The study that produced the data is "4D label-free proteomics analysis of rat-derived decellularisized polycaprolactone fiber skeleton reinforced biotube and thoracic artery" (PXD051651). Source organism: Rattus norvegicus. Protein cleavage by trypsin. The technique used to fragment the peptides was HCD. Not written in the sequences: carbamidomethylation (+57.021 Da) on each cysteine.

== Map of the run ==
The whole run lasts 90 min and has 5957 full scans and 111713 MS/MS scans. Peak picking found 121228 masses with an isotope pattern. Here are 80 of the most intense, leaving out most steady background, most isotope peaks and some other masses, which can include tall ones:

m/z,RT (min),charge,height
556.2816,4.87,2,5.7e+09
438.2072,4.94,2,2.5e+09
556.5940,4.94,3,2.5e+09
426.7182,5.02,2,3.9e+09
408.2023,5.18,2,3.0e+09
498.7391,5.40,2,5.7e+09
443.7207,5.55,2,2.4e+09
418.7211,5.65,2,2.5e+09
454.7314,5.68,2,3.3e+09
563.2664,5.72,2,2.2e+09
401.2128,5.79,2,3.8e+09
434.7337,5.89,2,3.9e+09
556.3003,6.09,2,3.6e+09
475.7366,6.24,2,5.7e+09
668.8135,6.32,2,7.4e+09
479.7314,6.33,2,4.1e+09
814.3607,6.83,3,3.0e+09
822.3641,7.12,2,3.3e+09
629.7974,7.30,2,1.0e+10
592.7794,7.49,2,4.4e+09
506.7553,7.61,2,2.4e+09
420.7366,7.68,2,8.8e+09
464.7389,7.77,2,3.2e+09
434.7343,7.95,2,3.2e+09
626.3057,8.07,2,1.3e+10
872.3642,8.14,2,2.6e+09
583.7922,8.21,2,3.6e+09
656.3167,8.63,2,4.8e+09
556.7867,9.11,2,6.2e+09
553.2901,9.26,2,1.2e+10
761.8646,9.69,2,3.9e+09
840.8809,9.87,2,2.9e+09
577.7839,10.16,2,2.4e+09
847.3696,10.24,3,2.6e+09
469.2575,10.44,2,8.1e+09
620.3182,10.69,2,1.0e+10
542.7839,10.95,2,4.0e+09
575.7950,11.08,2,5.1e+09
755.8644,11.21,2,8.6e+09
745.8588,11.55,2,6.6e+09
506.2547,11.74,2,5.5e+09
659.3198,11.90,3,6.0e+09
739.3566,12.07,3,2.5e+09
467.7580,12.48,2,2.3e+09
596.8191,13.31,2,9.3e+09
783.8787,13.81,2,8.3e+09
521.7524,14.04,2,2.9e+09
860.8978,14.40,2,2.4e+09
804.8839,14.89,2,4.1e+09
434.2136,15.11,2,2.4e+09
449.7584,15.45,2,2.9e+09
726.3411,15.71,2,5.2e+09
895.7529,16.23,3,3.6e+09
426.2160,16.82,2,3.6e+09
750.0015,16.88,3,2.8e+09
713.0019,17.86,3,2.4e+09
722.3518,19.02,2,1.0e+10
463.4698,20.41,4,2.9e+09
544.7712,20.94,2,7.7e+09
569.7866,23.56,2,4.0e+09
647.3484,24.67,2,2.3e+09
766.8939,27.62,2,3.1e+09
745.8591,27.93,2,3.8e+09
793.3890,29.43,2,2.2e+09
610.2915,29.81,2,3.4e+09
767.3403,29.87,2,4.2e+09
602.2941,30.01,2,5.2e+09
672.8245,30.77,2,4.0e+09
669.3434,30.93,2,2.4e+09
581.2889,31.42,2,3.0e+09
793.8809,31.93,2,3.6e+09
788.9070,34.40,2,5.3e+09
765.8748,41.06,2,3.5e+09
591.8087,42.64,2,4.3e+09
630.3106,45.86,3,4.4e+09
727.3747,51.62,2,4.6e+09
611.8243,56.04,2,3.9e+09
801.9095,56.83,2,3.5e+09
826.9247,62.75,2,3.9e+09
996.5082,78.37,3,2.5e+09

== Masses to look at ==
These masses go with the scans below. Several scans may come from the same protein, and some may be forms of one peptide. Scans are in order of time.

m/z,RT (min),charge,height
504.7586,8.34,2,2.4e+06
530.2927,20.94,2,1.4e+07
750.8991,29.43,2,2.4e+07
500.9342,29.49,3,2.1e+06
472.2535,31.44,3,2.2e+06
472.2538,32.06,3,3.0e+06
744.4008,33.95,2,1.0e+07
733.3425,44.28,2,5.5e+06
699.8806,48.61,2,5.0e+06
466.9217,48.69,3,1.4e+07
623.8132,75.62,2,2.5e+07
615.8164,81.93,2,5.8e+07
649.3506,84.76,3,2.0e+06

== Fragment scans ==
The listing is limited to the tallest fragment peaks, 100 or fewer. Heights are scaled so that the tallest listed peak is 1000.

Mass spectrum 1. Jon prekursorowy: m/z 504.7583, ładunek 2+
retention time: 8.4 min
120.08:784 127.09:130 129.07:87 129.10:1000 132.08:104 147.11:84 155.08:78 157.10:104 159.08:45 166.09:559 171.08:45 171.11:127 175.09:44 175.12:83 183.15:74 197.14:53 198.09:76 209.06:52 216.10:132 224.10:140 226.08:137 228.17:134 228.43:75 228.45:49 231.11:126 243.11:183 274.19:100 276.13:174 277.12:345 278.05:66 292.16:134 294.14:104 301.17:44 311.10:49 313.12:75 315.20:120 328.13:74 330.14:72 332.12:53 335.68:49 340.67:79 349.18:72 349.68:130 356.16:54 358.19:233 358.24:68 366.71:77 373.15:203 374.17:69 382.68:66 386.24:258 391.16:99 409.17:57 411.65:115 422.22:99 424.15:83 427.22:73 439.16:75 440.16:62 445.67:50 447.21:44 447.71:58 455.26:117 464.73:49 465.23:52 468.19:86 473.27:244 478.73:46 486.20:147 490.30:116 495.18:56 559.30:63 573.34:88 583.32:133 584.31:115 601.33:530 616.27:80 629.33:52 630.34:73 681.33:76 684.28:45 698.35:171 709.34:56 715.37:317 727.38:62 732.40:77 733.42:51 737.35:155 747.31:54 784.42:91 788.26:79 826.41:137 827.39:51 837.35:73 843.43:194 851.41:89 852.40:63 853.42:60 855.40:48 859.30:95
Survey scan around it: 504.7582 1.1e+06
Fragment annotation:
120.08 → imm. F
159.08 → int(SA)
166.09 → y1
198.09 → int(SQ-H2O)
216.10 → int(SQ)
228.17 → b2
243.11 → int(QN)
276.13 → y2-H2O
277.12 → y2-NH3
292.16 → b6-H2O(2+)
294.14 → y2
301.17 → b6(2+)
315.20 → b3
330.14 → int(SQN)
349.18 → b7-H2O(2+)
349.68 → b7-NH3(2+)
358.19 → b7(2+)
358.24 → a4
374.17 → int(SASQ)
386.24 → b4
391.16 → y3-NH3
422.22 → b8(2+)
455.26 → b5-H2O
473.27 → b5
573.34 → a6
583.32 → b6-H2O
584.31 → b6-NH3
601.33 → b6
698.35 → b7-NH3
715.37 → b7
826.41 → b8-NH3
843.43 → b8
Rank 1: KVSASQNQF
Posterior probability: 99%

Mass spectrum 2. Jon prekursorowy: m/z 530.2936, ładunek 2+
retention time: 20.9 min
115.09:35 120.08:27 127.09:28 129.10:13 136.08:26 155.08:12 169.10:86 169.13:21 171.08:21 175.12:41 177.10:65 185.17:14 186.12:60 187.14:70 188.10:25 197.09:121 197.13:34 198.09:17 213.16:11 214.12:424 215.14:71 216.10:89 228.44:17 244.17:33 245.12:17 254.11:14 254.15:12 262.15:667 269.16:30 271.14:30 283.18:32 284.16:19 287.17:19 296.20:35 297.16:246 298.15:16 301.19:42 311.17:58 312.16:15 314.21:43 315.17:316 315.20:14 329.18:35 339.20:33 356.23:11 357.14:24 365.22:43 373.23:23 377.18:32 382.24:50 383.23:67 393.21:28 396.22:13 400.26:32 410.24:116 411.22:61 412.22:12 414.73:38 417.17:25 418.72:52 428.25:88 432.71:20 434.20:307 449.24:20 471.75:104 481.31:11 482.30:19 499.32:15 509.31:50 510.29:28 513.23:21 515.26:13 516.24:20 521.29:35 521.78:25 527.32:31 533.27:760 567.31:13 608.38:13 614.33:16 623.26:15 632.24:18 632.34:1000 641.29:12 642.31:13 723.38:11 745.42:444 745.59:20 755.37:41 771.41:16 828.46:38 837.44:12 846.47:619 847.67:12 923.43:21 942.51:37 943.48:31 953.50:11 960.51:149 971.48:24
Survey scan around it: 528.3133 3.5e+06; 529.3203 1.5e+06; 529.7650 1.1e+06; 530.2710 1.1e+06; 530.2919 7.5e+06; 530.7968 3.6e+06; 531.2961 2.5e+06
Fragment annotation:
175.12 → y1
185.17 → int(LV-CO)
186.12 → a2
188.10 → int(NT-CO)
197.09 → b2-NH3
198.09 → int(NT-H2O)
213.16 → int(LV)
214.12 → b2
216.10 → int(NT)
245.12 → y2-NH3
262.15 → y2
287.17 → a3
296.20 → int(TLV-H2O)
297.16 → b3-H2O
311.17 → int(NTL-H2O)
314.21 → int(TLV)
315.17 → b3
329.18 → int(NTL)
377.18 → y3
400.26 → a4
410.24 → b4-H2O
411.22 → b4-NH3
414.73 → y8-H2O(2+)
417.17 → y4-NH3
428.25 → b4
434.20 → y4
471.75 → y9-H2O(2+)
509.31 → b5-H2O
510.29 → b5-NH3
515.26 → y5-H2O
516.24 → y5-NH3
521.29 → precursor-H2O(2+)
521.78 → precursor-NH3(2+)
527.32 → b5
533.27 → y5
608.38 → b6-H2O
614.33 → y6-H2O
632.34 → y6
745.42 → y7
828.46 → y8-H2O
846.47 → y8
943.48 → y9-NH3
960.51 → y9
Rank 1: VNTLVVGDSR
Posterior probability: 99%

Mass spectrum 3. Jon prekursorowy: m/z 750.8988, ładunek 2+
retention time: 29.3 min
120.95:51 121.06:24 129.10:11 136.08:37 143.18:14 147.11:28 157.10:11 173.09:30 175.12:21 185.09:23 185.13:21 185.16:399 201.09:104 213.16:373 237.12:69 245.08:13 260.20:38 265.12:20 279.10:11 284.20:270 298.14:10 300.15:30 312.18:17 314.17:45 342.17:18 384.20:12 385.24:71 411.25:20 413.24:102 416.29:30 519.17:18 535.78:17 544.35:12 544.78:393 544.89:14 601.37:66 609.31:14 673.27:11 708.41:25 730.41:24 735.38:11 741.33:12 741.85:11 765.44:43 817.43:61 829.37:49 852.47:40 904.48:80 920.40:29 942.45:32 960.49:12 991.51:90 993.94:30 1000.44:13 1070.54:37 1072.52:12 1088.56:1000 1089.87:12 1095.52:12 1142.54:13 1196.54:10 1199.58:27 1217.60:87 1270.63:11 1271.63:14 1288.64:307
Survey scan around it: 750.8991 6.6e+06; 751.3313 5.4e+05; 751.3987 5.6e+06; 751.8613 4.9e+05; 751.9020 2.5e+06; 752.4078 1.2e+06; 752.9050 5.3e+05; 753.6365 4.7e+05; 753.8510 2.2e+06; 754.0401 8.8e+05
Fragment annotation:
129.10 → y1-H2O
147.11 → y1
157.10 → int(GV)
173.09 → int(AE-CO)
185.09 → int(PS)
185.13 → int(IA)
185.16 → a2
201.09 → int(AE)
213.16 → b2
260.20 → y2
284.20 → b3
298.14 → int(AEP)
314.17 → int(IAE)
385.24 → a4
413.24 → b4
416.29 → y4
535.78 → y11-H2O(2+)
544.35 → y5
544.78 → y11(2+)
601.37 → y6
609.31 → y12(2+)
730.41 → y7
817.43 → y8
904.48 → y9
991.51 → y10
1070.54 → y11-H2O
1088.56 → y11
1142.54 → b12
1199.58 → y12-H2O
1217.60 → y12
1270.63 → y13-H2O
1271.63 → y13-H2O iso1
1288.64 → y13
Rank 1: VIAEPSSSEGQGVLK
Posterior probability: 99%

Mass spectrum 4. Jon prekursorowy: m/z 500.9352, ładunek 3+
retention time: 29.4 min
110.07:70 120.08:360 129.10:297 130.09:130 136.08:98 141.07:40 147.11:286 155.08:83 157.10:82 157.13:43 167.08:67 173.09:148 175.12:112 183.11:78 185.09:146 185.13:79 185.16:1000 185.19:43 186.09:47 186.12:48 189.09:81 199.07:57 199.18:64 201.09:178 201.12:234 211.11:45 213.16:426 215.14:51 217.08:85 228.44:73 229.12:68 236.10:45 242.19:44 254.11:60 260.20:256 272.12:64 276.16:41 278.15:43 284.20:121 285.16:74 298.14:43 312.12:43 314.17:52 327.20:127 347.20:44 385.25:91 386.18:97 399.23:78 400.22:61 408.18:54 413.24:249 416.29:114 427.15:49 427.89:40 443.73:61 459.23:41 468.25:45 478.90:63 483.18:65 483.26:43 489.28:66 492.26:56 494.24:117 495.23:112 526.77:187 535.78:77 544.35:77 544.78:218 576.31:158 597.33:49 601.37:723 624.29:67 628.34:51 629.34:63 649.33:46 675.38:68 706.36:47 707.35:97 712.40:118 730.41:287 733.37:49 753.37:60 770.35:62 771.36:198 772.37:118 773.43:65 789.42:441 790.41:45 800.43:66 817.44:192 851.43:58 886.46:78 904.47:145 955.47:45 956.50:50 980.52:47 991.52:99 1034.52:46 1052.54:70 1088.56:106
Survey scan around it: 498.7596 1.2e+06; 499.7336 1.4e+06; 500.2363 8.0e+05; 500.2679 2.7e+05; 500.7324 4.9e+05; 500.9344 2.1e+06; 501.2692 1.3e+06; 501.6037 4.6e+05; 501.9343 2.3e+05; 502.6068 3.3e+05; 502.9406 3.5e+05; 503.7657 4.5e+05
The same neutral mass as scan 3, in a different charge state and at about the same time. The peaks in common include that scan's y5, y6, y7, y8, y9, y10, y11 and y11(2+).
Fragment annotation:
129.10 → y1-H2O
130.09 → y1-NH3
147.11 → y1
157.10 → int(GV)
157.13 → int(IA-CO)
167.08 → int(PS-H2O)
173.09 → int(AE-CO)
185.09 → int(PS)
185.13 → int(IA)
185.16 → a2
186.09 → int(GQ)
189.09 → int(SE-CO)
199.07 → int(SE-H2O)
201.09 → int(AE)
213.16 → b2
217.08 → int(SE)
242.19 → y2-H2O
254.11 → int(PSS-H2O)
260.20 → y2
272.12 → int(PSS)
284.20 → b3
298.14 → int(AEP)
314.17 → int(IAE)
385.25 → a4
413.24 → b4
416.29 → y4
443.73 → y9-H2O(2+)
535.78 → y11-H2O(2+)
544.35 → y5
544.78 → y11(2+)
597.33 → b6
601.37 → y6
712.40 → y7-H2O
730.41 → y7
753.37 → b8-H2O
817.44 → y8
886.46 → y9-H2O
904.47 → y9
991.52 → y10
1088.56 → y11
Rank 1: VIAEPSSSEGQGVLK
Posterior probability: 99%

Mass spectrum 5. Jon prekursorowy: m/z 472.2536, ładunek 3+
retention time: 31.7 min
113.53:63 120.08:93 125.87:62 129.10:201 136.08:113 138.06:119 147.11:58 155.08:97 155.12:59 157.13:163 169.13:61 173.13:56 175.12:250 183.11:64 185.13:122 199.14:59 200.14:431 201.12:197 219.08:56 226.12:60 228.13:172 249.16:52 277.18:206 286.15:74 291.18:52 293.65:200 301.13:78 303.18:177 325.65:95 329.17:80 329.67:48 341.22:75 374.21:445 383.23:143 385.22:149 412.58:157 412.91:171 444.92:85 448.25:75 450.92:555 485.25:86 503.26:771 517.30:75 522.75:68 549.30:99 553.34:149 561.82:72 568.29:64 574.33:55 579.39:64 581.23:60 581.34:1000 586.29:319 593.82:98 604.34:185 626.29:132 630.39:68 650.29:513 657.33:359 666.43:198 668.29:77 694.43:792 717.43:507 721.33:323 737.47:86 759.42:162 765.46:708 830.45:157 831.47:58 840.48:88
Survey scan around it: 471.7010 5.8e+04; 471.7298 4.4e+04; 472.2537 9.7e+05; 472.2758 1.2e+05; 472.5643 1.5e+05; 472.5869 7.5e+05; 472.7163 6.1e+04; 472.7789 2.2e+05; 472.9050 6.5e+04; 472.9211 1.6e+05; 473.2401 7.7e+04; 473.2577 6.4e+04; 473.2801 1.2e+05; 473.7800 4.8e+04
Fragment annotation:
157.13 → int(LA-CO)
175.12 → y1
185.13 → int(LA)
201.12 → a2
219.08 → int(AM[+15.9949])
286.15 → y2-NH3
291.18 → b5(2+)
293.65 → y5-CH4SO(2+)
303.18 → y2
325.65 → y5(2+)
374.21 → y3
383.23 → b7(2+)
385.22 → b3
450.92 → precursor-CH4SO(3+)
485.25 → y4-H2O
503.26 → y4
553.34 → a5
561.82 → y10-CH4SO(2+)
581.34 → b5
586.29 → y5-CH4SO
593.82 → y10(2+)
650.29 → y5
657.33 → y6-CH4SO
666.43 → a6
694.43 → b6
721.33 → y6
737.47 → a7
765.46 → b7
Rank 1: DLRPVLAM[+15.9949]EAQR
Posterior probability: 99%

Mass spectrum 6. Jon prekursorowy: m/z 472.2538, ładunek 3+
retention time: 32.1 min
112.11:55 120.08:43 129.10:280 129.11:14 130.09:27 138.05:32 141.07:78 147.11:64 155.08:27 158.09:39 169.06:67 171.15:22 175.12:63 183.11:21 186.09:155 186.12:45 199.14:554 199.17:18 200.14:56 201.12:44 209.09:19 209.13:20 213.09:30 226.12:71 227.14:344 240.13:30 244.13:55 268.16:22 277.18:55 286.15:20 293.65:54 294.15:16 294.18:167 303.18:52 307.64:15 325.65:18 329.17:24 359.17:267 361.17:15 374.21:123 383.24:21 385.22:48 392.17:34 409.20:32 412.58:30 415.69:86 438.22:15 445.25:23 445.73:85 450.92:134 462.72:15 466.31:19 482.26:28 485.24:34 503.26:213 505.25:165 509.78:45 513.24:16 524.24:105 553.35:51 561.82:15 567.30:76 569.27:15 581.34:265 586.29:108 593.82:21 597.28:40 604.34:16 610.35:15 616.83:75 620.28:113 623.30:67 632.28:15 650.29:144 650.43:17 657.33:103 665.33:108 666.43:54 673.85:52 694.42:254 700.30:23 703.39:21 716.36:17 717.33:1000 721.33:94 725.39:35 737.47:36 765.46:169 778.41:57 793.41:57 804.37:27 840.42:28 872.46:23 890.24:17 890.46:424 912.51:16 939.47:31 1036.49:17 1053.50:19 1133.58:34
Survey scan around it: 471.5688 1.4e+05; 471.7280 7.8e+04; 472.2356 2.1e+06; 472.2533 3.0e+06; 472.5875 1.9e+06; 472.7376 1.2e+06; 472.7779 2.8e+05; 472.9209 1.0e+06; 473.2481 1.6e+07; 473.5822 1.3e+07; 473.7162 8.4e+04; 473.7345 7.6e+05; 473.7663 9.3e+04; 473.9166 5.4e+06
Same precursor as scan 5 and at about the same time. Recurring here: that scan's y1, y2, y3, y4, y5, y5(2+), y6 and y10(2+).
Fragment annotation:
129.11 → imm. R
158.09 → y1-NH3
175.12 → y1
201.12 → a2
286.15 → y2-NH3
293.65 → y5-CH4SO(2+)
303.18 → y2
325.65 → y5(2+)
329.17 → y6-CH4SO(2+)
361.17 → y6(2+)
374.21 → y3
383.24 → b7(2+)
385.22 → b3
450.92 → precursor-CH4SO(3+)
466.31 → int(LRPV)
485.24 → y4-H2O
503.26 → y4
553.35 → a5
581.34 → b5
586.29 → y5-CH4SO
593.82 → y10(2+)
632.28 → y5-H2O
650.29 → y5
657.33 → y6-CH4SO
666.43 → a6
694.42 → b6
721.33 → y6
737.47 → a7
765.46 → b7
912.51 → b8
Rank 1: DLRPVLAM[+15.9949]EAQR
Posterior probability: 99%
Further peaks fit a co-eluting peptide: ANVDKPGLVDDFK [z=3] - y1 147.11, b2 186.09, y2 294.18, y3 409.20, y4 524.24, y5 623.30, y7 793.41, y8 890.46, y10 1133.58

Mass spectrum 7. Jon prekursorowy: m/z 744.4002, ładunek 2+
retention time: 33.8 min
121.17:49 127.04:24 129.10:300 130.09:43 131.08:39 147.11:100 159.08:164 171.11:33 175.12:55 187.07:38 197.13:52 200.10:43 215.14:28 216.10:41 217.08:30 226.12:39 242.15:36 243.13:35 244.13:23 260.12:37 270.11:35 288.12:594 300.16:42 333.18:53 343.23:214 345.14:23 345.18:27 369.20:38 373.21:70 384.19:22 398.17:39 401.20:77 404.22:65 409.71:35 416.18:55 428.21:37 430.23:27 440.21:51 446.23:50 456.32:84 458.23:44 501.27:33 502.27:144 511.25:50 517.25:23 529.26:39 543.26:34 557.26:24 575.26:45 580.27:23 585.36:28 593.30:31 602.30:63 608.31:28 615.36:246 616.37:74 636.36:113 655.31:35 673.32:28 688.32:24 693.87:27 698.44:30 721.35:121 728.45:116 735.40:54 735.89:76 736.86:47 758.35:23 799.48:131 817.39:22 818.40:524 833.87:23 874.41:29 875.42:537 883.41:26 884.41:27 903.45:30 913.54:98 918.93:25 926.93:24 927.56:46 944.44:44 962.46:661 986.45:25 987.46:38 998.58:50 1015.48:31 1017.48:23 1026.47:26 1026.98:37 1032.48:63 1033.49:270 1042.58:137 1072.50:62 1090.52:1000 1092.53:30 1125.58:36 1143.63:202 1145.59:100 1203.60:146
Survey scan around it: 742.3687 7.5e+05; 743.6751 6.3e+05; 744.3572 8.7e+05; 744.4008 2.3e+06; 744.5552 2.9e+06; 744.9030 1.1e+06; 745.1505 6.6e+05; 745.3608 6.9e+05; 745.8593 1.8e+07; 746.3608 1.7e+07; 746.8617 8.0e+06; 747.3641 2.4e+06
Fragment annotation:
129.10 → y1-H2O
130.09 → y1-NH3
147.11 → y1
217.08 → b2
343.23 → y3
345.18 → b3
428.21 → b4-H2O
446.23 → b4
456.32 → y4
557.26 → b5-H2O
575.26 → b5
585.36 → y5
636.36 → y11(2+)
693.87 → y12(2+)
698.44 → y6
735.40 → precursor-H2O(2+)
735.89 → precursor-NH3(2+)
903.45 → b8
913.54 → y8
1032.48 → b9
1042.58 → y9
1143.63 → y10
Rank 1: TDKTESQLELPVK
Posterior probability: 99%

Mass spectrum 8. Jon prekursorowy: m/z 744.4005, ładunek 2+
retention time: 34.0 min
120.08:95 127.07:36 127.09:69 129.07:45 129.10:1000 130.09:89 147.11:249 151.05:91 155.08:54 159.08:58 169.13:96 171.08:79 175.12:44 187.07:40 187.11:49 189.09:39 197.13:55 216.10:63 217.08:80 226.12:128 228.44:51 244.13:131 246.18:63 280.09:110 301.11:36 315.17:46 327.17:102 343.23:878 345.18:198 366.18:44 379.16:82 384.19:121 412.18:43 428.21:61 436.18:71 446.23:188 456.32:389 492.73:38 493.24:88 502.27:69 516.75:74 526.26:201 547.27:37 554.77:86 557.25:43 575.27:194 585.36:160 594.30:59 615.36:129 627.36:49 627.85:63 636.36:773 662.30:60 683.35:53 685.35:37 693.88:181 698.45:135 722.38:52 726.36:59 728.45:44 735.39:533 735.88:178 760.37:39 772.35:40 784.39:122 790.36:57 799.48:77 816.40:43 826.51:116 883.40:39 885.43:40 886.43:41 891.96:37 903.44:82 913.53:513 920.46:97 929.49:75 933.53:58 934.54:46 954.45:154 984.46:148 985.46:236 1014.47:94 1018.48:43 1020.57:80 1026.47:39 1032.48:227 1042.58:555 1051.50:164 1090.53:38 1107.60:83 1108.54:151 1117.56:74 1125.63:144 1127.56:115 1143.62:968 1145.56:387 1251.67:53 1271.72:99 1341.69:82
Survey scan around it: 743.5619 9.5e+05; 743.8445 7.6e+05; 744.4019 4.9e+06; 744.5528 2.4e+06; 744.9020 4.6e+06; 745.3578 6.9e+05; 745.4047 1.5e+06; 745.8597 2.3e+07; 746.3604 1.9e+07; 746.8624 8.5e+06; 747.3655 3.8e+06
The same precursor as scan 7 and at about the same time. Shared peaks include scan 7's y4, y5, y6, y8, y9, y10, y11(2+) and y12(2+).
Fragment annotation:
129.10 → y1-H2O
130.09 → y1-NH3
147.11 → y1
169.13 → int(PV-CO)
189.09 → a2
197.13 → int(PV)
216.10 → int(SQ)
217.08 → b2
244.13 → int(DK)
246.18 → y2
327.17 → b3-H2O
343.23 → y3
345.18 → b3
428.21 → b4-H2O
446.23 → b4
456.32 → y4
516.75 → b9(2+)
547.27 → a5
557.25 → b5-H2O
575.27 → b5
585.36 → y5
627.36 → y11-H2O(2+)
627.85 → y11-NH3(2+)
636.36 → y11(2+)
662.30 → b6
685.35 → y12-NH3(2+)
693.88 → y12(2+)
698.45 → y6
735.39 → precursor-H2O(2+)
735.88 → precursor-NH3(2+)
772.35 → b7-H2O
790.36 → b7
826.51 → y7
885.43 → b8-H2O
886.43 → b8-NH3
903.44 → b8
913.53 → y8
1014.47 → b9-H2O
1032.48 → b9
1042.58 → y9
1125.63 → y10-H2O
1127.56 → b10-H2O
1143.62 → y10
1145.56 → b10
1271.72 → y11
1341.69 → b12
Rank 1: TDKTESQLELPVK
Posterior probability: 99%

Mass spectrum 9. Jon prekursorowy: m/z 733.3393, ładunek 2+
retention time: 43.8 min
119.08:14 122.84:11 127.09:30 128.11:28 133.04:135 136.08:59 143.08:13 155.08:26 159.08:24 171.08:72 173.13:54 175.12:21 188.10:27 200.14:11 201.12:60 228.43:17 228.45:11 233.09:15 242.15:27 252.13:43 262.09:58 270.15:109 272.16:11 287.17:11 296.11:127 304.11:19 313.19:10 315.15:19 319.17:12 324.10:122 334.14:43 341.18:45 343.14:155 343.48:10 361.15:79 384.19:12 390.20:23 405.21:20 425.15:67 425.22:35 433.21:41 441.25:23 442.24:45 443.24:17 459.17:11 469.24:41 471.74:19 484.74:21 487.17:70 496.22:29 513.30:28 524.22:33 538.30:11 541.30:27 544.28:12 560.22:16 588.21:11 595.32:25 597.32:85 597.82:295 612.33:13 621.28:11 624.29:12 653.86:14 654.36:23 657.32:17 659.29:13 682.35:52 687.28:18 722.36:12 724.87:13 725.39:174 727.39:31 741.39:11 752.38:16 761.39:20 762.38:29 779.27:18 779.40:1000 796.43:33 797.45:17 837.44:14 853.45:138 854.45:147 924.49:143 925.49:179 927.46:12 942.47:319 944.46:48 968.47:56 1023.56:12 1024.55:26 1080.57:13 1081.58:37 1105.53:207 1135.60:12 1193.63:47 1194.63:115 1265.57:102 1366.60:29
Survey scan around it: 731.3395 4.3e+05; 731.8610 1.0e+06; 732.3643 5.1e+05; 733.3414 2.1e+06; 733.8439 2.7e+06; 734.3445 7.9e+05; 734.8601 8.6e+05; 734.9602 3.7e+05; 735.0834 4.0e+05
Fragment annotation:
133.04 → imm. C(cam)
136.08 → imm. Y
173.13 → a2
175.12 → y1
201.12 → b2
262.09 → int(TC)
296.11 → int(CY-CO)
324.10 → int(CY)
343.14 → b3-H2O
361.15 → b3
390.20 → y7(2+)
425.15 → int(TCY)
425.22 → y3
471.74 → y8(2+)
487.17 → int(CYY)
496.22 → a4
524.22 → b4
538.30 → y4
588.21 → int(TCYY)
595.32 → y5
659.29 → a5
682.35 → y6
687.28 → b5
761.39 → y7-H2O
762.38 → y7-NH3
779.40 → y7
942.47 → y8
1105.53 → y9
1265.57 → y10
1366.60 → y11
Rank 1: VTCYYPSGLSYR
Posterior probability: 99%

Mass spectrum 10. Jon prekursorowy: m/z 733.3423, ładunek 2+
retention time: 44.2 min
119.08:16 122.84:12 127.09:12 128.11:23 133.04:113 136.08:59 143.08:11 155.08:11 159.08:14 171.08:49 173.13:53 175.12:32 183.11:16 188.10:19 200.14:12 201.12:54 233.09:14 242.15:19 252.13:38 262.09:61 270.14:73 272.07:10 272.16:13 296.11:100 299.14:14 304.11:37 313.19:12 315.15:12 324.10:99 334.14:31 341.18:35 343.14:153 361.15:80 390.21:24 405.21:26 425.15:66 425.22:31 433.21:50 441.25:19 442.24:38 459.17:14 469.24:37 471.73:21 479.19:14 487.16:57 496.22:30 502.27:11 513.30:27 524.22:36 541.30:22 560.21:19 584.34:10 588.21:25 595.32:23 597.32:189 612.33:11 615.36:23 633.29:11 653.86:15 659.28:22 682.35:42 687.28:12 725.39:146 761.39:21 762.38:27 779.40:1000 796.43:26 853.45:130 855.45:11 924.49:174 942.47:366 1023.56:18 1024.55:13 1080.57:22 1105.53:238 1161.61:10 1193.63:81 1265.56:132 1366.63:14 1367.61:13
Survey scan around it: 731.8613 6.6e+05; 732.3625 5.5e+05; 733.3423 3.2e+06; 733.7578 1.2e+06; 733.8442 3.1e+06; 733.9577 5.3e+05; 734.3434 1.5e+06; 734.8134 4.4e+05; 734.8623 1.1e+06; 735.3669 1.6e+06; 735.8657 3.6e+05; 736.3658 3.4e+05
Same precursor as scan 9 and at about the same time. The peaks in common include that scan's y6, y7, y7(2+), y8, y8(2+), y9, y10 and y11.
Fragment annotation:
133.04 → imm. C(cam)
136.08 → imm. Y
173.13 → a2
175.12 → y1
183.11 → b2-H2O
201.12 → b2
262.09 → int(TC)
296.11 → int(CY-CO)
324.10 → int(CY)
343.14 → b3-H2O
361.15 → b3
390.21 → y7(2+)
425.15 → int(TCY)
425.22 → y3
471.73 → y8(2+)
487.16 → int(CYY)
496.22 → a4
524.22 → b4
588.21 → int(TCYY)
595.32 → y5
633.29 → y10(2+)
659.28 → a5
682.35 → y6
687.28 → b5
761.39 → y7-H2O
762.38 → y7-NH3
779.40 → y7
942.47 → y8
1105.53 → y9
1265.56 → y10
1366.63 → y11
Rank 1: VTCYYPSGLSYR
Posterior probability: 99%

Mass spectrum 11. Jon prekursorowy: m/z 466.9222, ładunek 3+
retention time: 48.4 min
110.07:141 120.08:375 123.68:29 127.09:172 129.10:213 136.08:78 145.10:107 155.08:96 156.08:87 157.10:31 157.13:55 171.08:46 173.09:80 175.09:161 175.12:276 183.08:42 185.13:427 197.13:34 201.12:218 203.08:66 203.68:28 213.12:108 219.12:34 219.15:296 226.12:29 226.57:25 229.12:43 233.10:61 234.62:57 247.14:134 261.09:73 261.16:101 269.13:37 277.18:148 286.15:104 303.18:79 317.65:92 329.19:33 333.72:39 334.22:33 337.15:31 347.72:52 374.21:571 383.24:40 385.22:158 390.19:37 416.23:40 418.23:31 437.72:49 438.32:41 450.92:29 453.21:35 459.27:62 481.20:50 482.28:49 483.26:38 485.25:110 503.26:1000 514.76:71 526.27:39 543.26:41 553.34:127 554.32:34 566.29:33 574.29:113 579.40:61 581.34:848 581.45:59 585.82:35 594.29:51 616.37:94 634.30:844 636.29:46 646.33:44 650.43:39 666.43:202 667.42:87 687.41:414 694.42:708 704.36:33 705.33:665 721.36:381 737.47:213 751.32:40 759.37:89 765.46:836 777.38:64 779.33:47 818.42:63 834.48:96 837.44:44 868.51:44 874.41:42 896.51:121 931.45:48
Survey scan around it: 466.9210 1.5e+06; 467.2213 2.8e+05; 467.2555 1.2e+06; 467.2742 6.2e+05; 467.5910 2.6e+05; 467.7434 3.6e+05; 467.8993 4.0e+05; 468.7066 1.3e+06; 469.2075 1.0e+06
Against scan 5, this peptide measures about 15.99 Da lighter. The peaks in common include that scan's b5, b6, b7, b7(2+), y1, y2, y3 and y4. Shifted by that mass, divided by the ion's charge: scan 5's y5 to 634.30, y5(2+) to 317.65, y6 to 705.33, y10(2+) to 585.82.
Fragment annotation:
157.13 → int(LA-CO)
175.09 → int(AM-CO)
175.12 → y1
185.13 → int(LA)
201.12 → a2
203.08 → int(AM)
229.12 → b2
233.10 → int(ME-CO)
261.09 → int(ME)
286.15 → y2-NH3
303.18 → y2
317.65 → y5(2+)
347.72 → b6(2+)
374.21 → y3
383.24 → b7(2+)
385.22 → b3
482.28 → b4
485.25 → y4-H2O
503.26 → y4
553.34 → a5
581.34 → b5
585.82 → y10(2+)
634.30 → y5
666.43 → a6
694.42 → b6
705.33 → y6
737.47 → a7
765.46 → b7
818.42 → y7
868.51 → a8
896.51 → b8
Rank 1: DLRPVLAMEAQR
Posterior probability: 99%

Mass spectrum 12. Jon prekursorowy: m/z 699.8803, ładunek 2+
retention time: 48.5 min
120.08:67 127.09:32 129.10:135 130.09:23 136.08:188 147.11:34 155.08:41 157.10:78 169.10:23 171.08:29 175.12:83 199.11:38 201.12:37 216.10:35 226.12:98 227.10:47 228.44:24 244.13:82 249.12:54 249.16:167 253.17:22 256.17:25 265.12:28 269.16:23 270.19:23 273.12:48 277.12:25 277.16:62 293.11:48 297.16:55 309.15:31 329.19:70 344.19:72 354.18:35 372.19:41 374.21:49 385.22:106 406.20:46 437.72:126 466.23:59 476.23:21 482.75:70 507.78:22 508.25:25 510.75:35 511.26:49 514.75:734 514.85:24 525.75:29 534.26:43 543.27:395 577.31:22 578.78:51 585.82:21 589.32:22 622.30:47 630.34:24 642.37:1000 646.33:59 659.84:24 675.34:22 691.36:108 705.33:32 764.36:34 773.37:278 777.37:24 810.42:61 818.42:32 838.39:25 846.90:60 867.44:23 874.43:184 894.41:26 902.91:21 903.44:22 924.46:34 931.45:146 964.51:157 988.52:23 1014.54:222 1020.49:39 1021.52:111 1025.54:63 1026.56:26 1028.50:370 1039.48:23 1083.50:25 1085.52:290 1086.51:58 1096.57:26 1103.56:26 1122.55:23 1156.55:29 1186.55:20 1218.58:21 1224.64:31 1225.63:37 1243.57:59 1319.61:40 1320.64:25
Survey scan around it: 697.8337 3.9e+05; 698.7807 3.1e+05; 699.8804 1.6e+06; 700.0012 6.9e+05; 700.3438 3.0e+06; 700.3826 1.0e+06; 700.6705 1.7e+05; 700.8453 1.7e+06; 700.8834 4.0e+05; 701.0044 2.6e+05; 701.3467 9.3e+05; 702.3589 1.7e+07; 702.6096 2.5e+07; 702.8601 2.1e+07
Same neutral mass as scan 11, at another charge and at about the same time. The peaks in common include that scan's b3, y1, y3, y6, y7 and y10(2+).
Fragment annotation:
175.12 → y1
201.12 → a2
374.21 → y3
385.22 → b3
507.78 → y9(2+)
577.31 → y10-NH3(2+)
585.82 → y10(2+)
642.37 → y11(2+)
705.33 → y6
818.42 → y7
1014.54 → y9
1025.54 → b9
1224.64 → b11
1225.63 → b11 iso1
Rank 1: DLRPVLAMEAQR
Posterior probability: 99%
Further peaks fit a co-eluting peptide: GVSAGPGPMGLM[+15.9949]GPR [z=2] - b2 157.10, b3 244.13, y3 329.19, b5 372.19, y4 476.23, y6 646.33, y7 777.37, y8 874.43, b11 924.46, y9 931.45, y10 1028.50, y11 1085.52

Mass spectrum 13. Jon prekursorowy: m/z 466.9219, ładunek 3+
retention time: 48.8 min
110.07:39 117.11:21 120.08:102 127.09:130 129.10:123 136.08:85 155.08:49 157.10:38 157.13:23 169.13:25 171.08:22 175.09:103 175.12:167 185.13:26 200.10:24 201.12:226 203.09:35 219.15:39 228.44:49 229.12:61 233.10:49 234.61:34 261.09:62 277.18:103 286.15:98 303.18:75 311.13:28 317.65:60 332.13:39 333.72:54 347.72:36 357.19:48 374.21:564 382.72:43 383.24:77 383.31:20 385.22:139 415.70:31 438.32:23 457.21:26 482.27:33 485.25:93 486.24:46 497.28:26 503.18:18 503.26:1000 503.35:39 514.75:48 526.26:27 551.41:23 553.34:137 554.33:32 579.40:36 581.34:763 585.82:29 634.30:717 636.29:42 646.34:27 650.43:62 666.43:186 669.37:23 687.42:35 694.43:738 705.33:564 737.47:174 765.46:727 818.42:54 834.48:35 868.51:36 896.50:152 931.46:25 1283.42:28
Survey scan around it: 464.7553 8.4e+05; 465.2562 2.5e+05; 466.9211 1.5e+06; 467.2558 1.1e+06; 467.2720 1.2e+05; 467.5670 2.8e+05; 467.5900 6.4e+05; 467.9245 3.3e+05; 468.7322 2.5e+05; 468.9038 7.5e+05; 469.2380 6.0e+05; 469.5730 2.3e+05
Same precursor as scan 11 and at about the same time. Recurring here: scan 11's y2, y3, y4, y5, y5(2+), y6, y7 and y10(2+).
Fragment annotation:
157.13 → int(LA-CO)
175.09 → int(AM-CO)
175.12 → y1
185.13 → int(LA)
200.10 → int(AQ)
201.12 → a2
203.09 → int(AM)
229.12 → b2
233.10 → int(ME-CO)
261.09 → int(ME)
286.15 → y2-NH3
303.18 → y2
317.65 → y5(2+)
332.13 → int(AME)
357.19 → y3-NH3
374.21 → y3
383.24 → b7(2+)
385.22 → b3
482.27 → b4
485.25 → y4-H2O
503.26 → y4
553.34 → a5
581.34 → b5
585.82 → y10(2+)
634.30 → y5
666.43 → a6
694.43 → b6
705.33 → y6
737.47 → a7
765.46 → b7
818.42 → y7
896.50 → b8
Rank 1: DLRPVLAMEAQR
Posterior probability: 99%

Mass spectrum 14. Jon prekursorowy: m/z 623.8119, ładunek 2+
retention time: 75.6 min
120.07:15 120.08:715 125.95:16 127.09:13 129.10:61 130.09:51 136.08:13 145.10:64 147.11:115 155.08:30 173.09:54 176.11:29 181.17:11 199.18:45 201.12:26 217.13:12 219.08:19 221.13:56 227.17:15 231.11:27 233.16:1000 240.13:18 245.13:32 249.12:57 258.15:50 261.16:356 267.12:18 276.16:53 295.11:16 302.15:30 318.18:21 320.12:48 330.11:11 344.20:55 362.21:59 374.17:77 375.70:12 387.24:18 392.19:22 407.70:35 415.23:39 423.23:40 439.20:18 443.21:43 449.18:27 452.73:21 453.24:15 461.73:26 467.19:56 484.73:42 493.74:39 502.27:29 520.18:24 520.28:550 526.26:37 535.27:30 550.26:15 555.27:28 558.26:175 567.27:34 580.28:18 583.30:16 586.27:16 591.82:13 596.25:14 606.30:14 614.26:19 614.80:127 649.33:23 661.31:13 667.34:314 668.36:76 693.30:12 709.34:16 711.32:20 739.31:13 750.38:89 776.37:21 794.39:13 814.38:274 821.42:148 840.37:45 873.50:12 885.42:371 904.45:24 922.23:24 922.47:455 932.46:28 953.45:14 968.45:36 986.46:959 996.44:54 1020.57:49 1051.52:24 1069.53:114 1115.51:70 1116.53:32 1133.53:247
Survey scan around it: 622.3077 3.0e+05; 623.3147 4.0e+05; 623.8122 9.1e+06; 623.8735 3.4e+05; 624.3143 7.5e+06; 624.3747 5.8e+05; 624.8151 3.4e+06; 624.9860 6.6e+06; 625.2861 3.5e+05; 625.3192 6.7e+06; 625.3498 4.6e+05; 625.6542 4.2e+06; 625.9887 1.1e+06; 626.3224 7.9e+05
Fragment annotation:
120.08 → imm. F
129.10 → y1-H2O
130.09 → y1-NH3
145.10 → int(TA-CO)
147.11 → y1
155.08 → int(TA-H2O)
173.09 → int(TA)
217.13 → int(FP-CO)
219.08 → int(AM[+15.9949])
221.13 → int(FT-CO)
231.11 → int(FT-H2O)
233.16 → a2
245.13 → int(FP)
249.12 → int(FT)
258.15 → y2-H2O
261.16 → b2
267.12 → int(M[+15.9949]F-CO)
276.16 → y2
295.11 → int(M[+15.9949]F)
344.20 → b3-H2O
362.21 → b3
374.17 → int(PFE)
375.70 → y6-CH4SO(2+)
407.70 → y6(2+)
415.23 → b4-H2O
423.23 → y3
443.21 → y7(2+)
461.73 → y8-CH4SO(2+)
467.19 → int(FTAM[+15.9949])
484.73 → y8-H2O(2+)
493.74 → y8(2+)
502.27 → y4-H2O
520.28 → y4
535.27 → y9-CH4SO(2+)
558.26 → y9-H2O(2+)
567.27 → y9(2+)
580.28 → b5
614.80 → precursor-H2O(2+)
649.33 → y5-H2O
667.34 → y5
709.34 → b6-H2O
750.38 → y6-CH4SO
814.38 → y6
821.42 → y7-CH4SO
885.42 → y7
922.47 → y8-CH4SO
953.45 → b8-H2O
968.45 → y8-H2O
986.46 → y8
1069.53 → y9-CH4SO
1133.53 → y9
Rank 1: IFTAM[+15.9949]FPFEK
Posterior probability: 99%

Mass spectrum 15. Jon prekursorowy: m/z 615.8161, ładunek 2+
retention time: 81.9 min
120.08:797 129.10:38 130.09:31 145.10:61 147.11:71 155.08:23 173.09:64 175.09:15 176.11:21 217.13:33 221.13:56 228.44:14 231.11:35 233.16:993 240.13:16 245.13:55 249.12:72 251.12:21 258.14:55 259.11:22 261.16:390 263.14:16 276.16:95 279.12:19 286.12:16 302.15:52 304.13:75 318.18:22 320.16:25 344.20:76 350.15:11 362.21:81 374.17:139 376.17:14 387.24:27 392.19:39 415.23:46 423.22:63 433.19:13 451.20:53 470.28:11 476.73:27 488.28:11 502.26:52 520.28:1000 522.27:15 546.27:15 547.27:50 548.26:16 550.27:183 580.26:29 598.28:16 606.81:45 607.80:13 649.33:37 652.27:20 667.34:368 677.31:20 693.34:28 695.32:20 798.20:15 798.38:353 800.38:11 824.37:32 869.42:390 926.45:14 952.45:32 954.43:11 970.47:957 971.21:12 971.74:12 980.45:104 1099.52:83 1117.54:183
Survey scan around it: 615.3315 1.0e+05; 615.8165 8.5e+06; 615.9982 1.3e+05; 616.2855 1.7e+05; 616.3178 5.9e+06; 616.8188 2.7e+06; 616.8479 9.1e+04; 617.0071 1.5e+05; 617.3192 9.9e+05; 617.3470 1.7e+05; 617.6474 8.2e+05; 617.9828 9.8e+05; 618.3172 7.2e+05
Relative to scan 14, the neutral mass is about 15.99 Da lighter. Recurring here: scan 14's b2, b3, y1, y2, y4 and y5. Shifted by that mass: that scan's y6 to 798.38, y7 to 869.42, y8 to 970.47, y9 to 1117.54.
Fragment annotation:
120.08 → imm. F
129.10 → y1-H2O
130.09 → y1-NH3
145.10 → int(TA-CO)
147.11 → y1
155.08 → int(TA-H2O)
173.09 → int(TA)
217.13 → int(FP-CO)
221.13 → int(FT-CO)
231.11 → int(FT-H2O)
233.16 → a2
245.13 → int(FP)
249.12 → int(FT)
251.12 → int(MF-CO)
258.14 → y2-H2O
261.16 → b2
276.16 → y2
279.12 → int(MF)
286.12 → int(TAM-H2O)
302.15 → int(FTA-H2O)
304.13 → int(TAM)
320.16 → int(FTA)
344.20 → b3-H2O
350.15 → int(AMF)
362.21 → b3
374.17 → int(PFE)
376.17 → int(MFP)
415.23 → b4-H2O
451.20 → int(FTAM)
476.73 → y8-H2O(2+)
502.26 → y4-H2O
520.28 → y4
546.27 → b5-H2O
550.27 → y9-H2O(2+)
606.81 → precursor-H2O(2+)
649.33 → y5-H2O
667.34 → y5
693.34 → b6-H2O
798.38 → y6
869.42 → y7
952.45 → y8-H2O
970.47 → y8
1099.52 → y9-H2O
1117.54 → y9
Rank 1: IFTAMFPFEK
Posterior probability: 99%

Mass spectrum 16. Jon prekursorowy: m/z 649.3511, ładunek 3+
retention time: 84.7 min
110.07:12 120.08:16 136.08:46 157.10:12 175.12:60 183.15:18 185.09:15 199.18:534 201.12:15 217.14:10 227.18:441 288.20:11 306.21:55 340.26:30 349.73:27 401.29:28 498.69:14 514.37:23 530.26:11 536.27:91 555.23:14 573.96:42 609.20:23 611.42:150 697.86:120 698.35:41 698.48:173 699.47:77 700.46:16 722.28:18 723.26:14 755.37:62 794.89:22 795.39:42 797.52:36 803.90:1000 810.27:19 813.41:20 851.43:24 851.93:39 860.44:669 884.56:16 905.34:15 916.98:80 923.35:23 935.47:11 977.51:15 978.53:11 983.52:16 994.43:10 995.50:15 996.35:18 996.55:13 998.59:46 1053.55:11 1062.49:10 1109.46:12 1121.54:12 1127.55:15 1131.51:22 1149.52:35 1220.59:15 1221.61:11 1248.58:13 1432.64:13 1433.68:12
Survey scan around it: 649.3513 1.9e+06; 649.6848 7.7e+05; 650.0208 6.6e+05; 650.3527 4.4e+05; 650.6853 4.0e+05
Fragment annotation:
157.10 → int(SP-CO)
175.12 → y1
185.09 → int(SP)
199.18 → a2
227.18 → b2
288.20 → y2
306.21 → y5(2+)
340.26 → b3
349.73 → y6(2+)
401.29 → y3
514.37 → y4
536.27 → y14(3+)
573.96 → y15(3+)
609.20 → int(PDCVD[+21.9819])
611.42 → y5
697.86 → y12(2+)
755.37 → y13(2+)
794.89 → y14-H2O(2+)
797.52 → y7
803.90 → y14(2+)
851.43 → y15-H2O(2+)
851.93 → y15-NH3(2+)
860.44 → y15(2+)
884.56 → y8
916.98 → y16(2+)
998.59 → y9
1062.49 → b9
1131.51 → b10-H2O
1149.52 → b10
1220.59 → a11
1248.58 → b11
Rank 1: LILPDCVDNSVSPIILR with a sodium ion in place of a proton (+21.982 Da); the site is not settled
Posterior probability: 90%

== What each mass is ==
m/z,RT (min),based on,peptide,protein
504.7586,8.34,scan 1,KVSASQNQF,Itgam
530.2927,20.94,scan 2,VNTLVVGDSR,Itgam
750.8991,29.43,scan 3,VIAEPSSSEGQGVLK,Itgam
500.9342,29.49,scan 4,VIAEPSSSEGQGVLK,Itgam
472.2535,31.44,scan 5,DLRPVLAM[+15.9949]EAQR,Itgam
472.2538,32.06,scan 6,DLRPVLAM[+15.9949]EAQR,Itgam
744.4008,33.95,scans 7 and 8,TDKTESQLELPVK,Itgam
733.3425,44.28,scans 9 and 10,VTCYYPSGLSYR,Itgam
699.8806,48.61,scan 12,DLRPVLAMEAQR,Itgam
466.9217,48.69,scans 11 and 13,DLRPVLAMEAQR,Itgam
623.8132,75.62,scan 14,IFTAM[+15.9949]FPFEK,Itgam
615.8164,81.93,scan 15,IFTAMFPFEK,Itgam
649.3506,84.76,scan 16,LILPDCVDNSVSPIILR with a sodium ion in place of a proton (+21.982 Da); the site is not settled,Itgam

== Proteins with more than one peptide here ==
- Scans 1, 2, 3, 4, 5, 6, 7, 8, 9, 10, 11, 12, 13, 14, 15 and 16: 8 peptides of Integrin subunit alpha D (Itgam, A0A0G2K4L8). These scans cover residues 717-733, 748-769, 790-799, 819-839, 846-860 and 910-922 of its 1152 residues.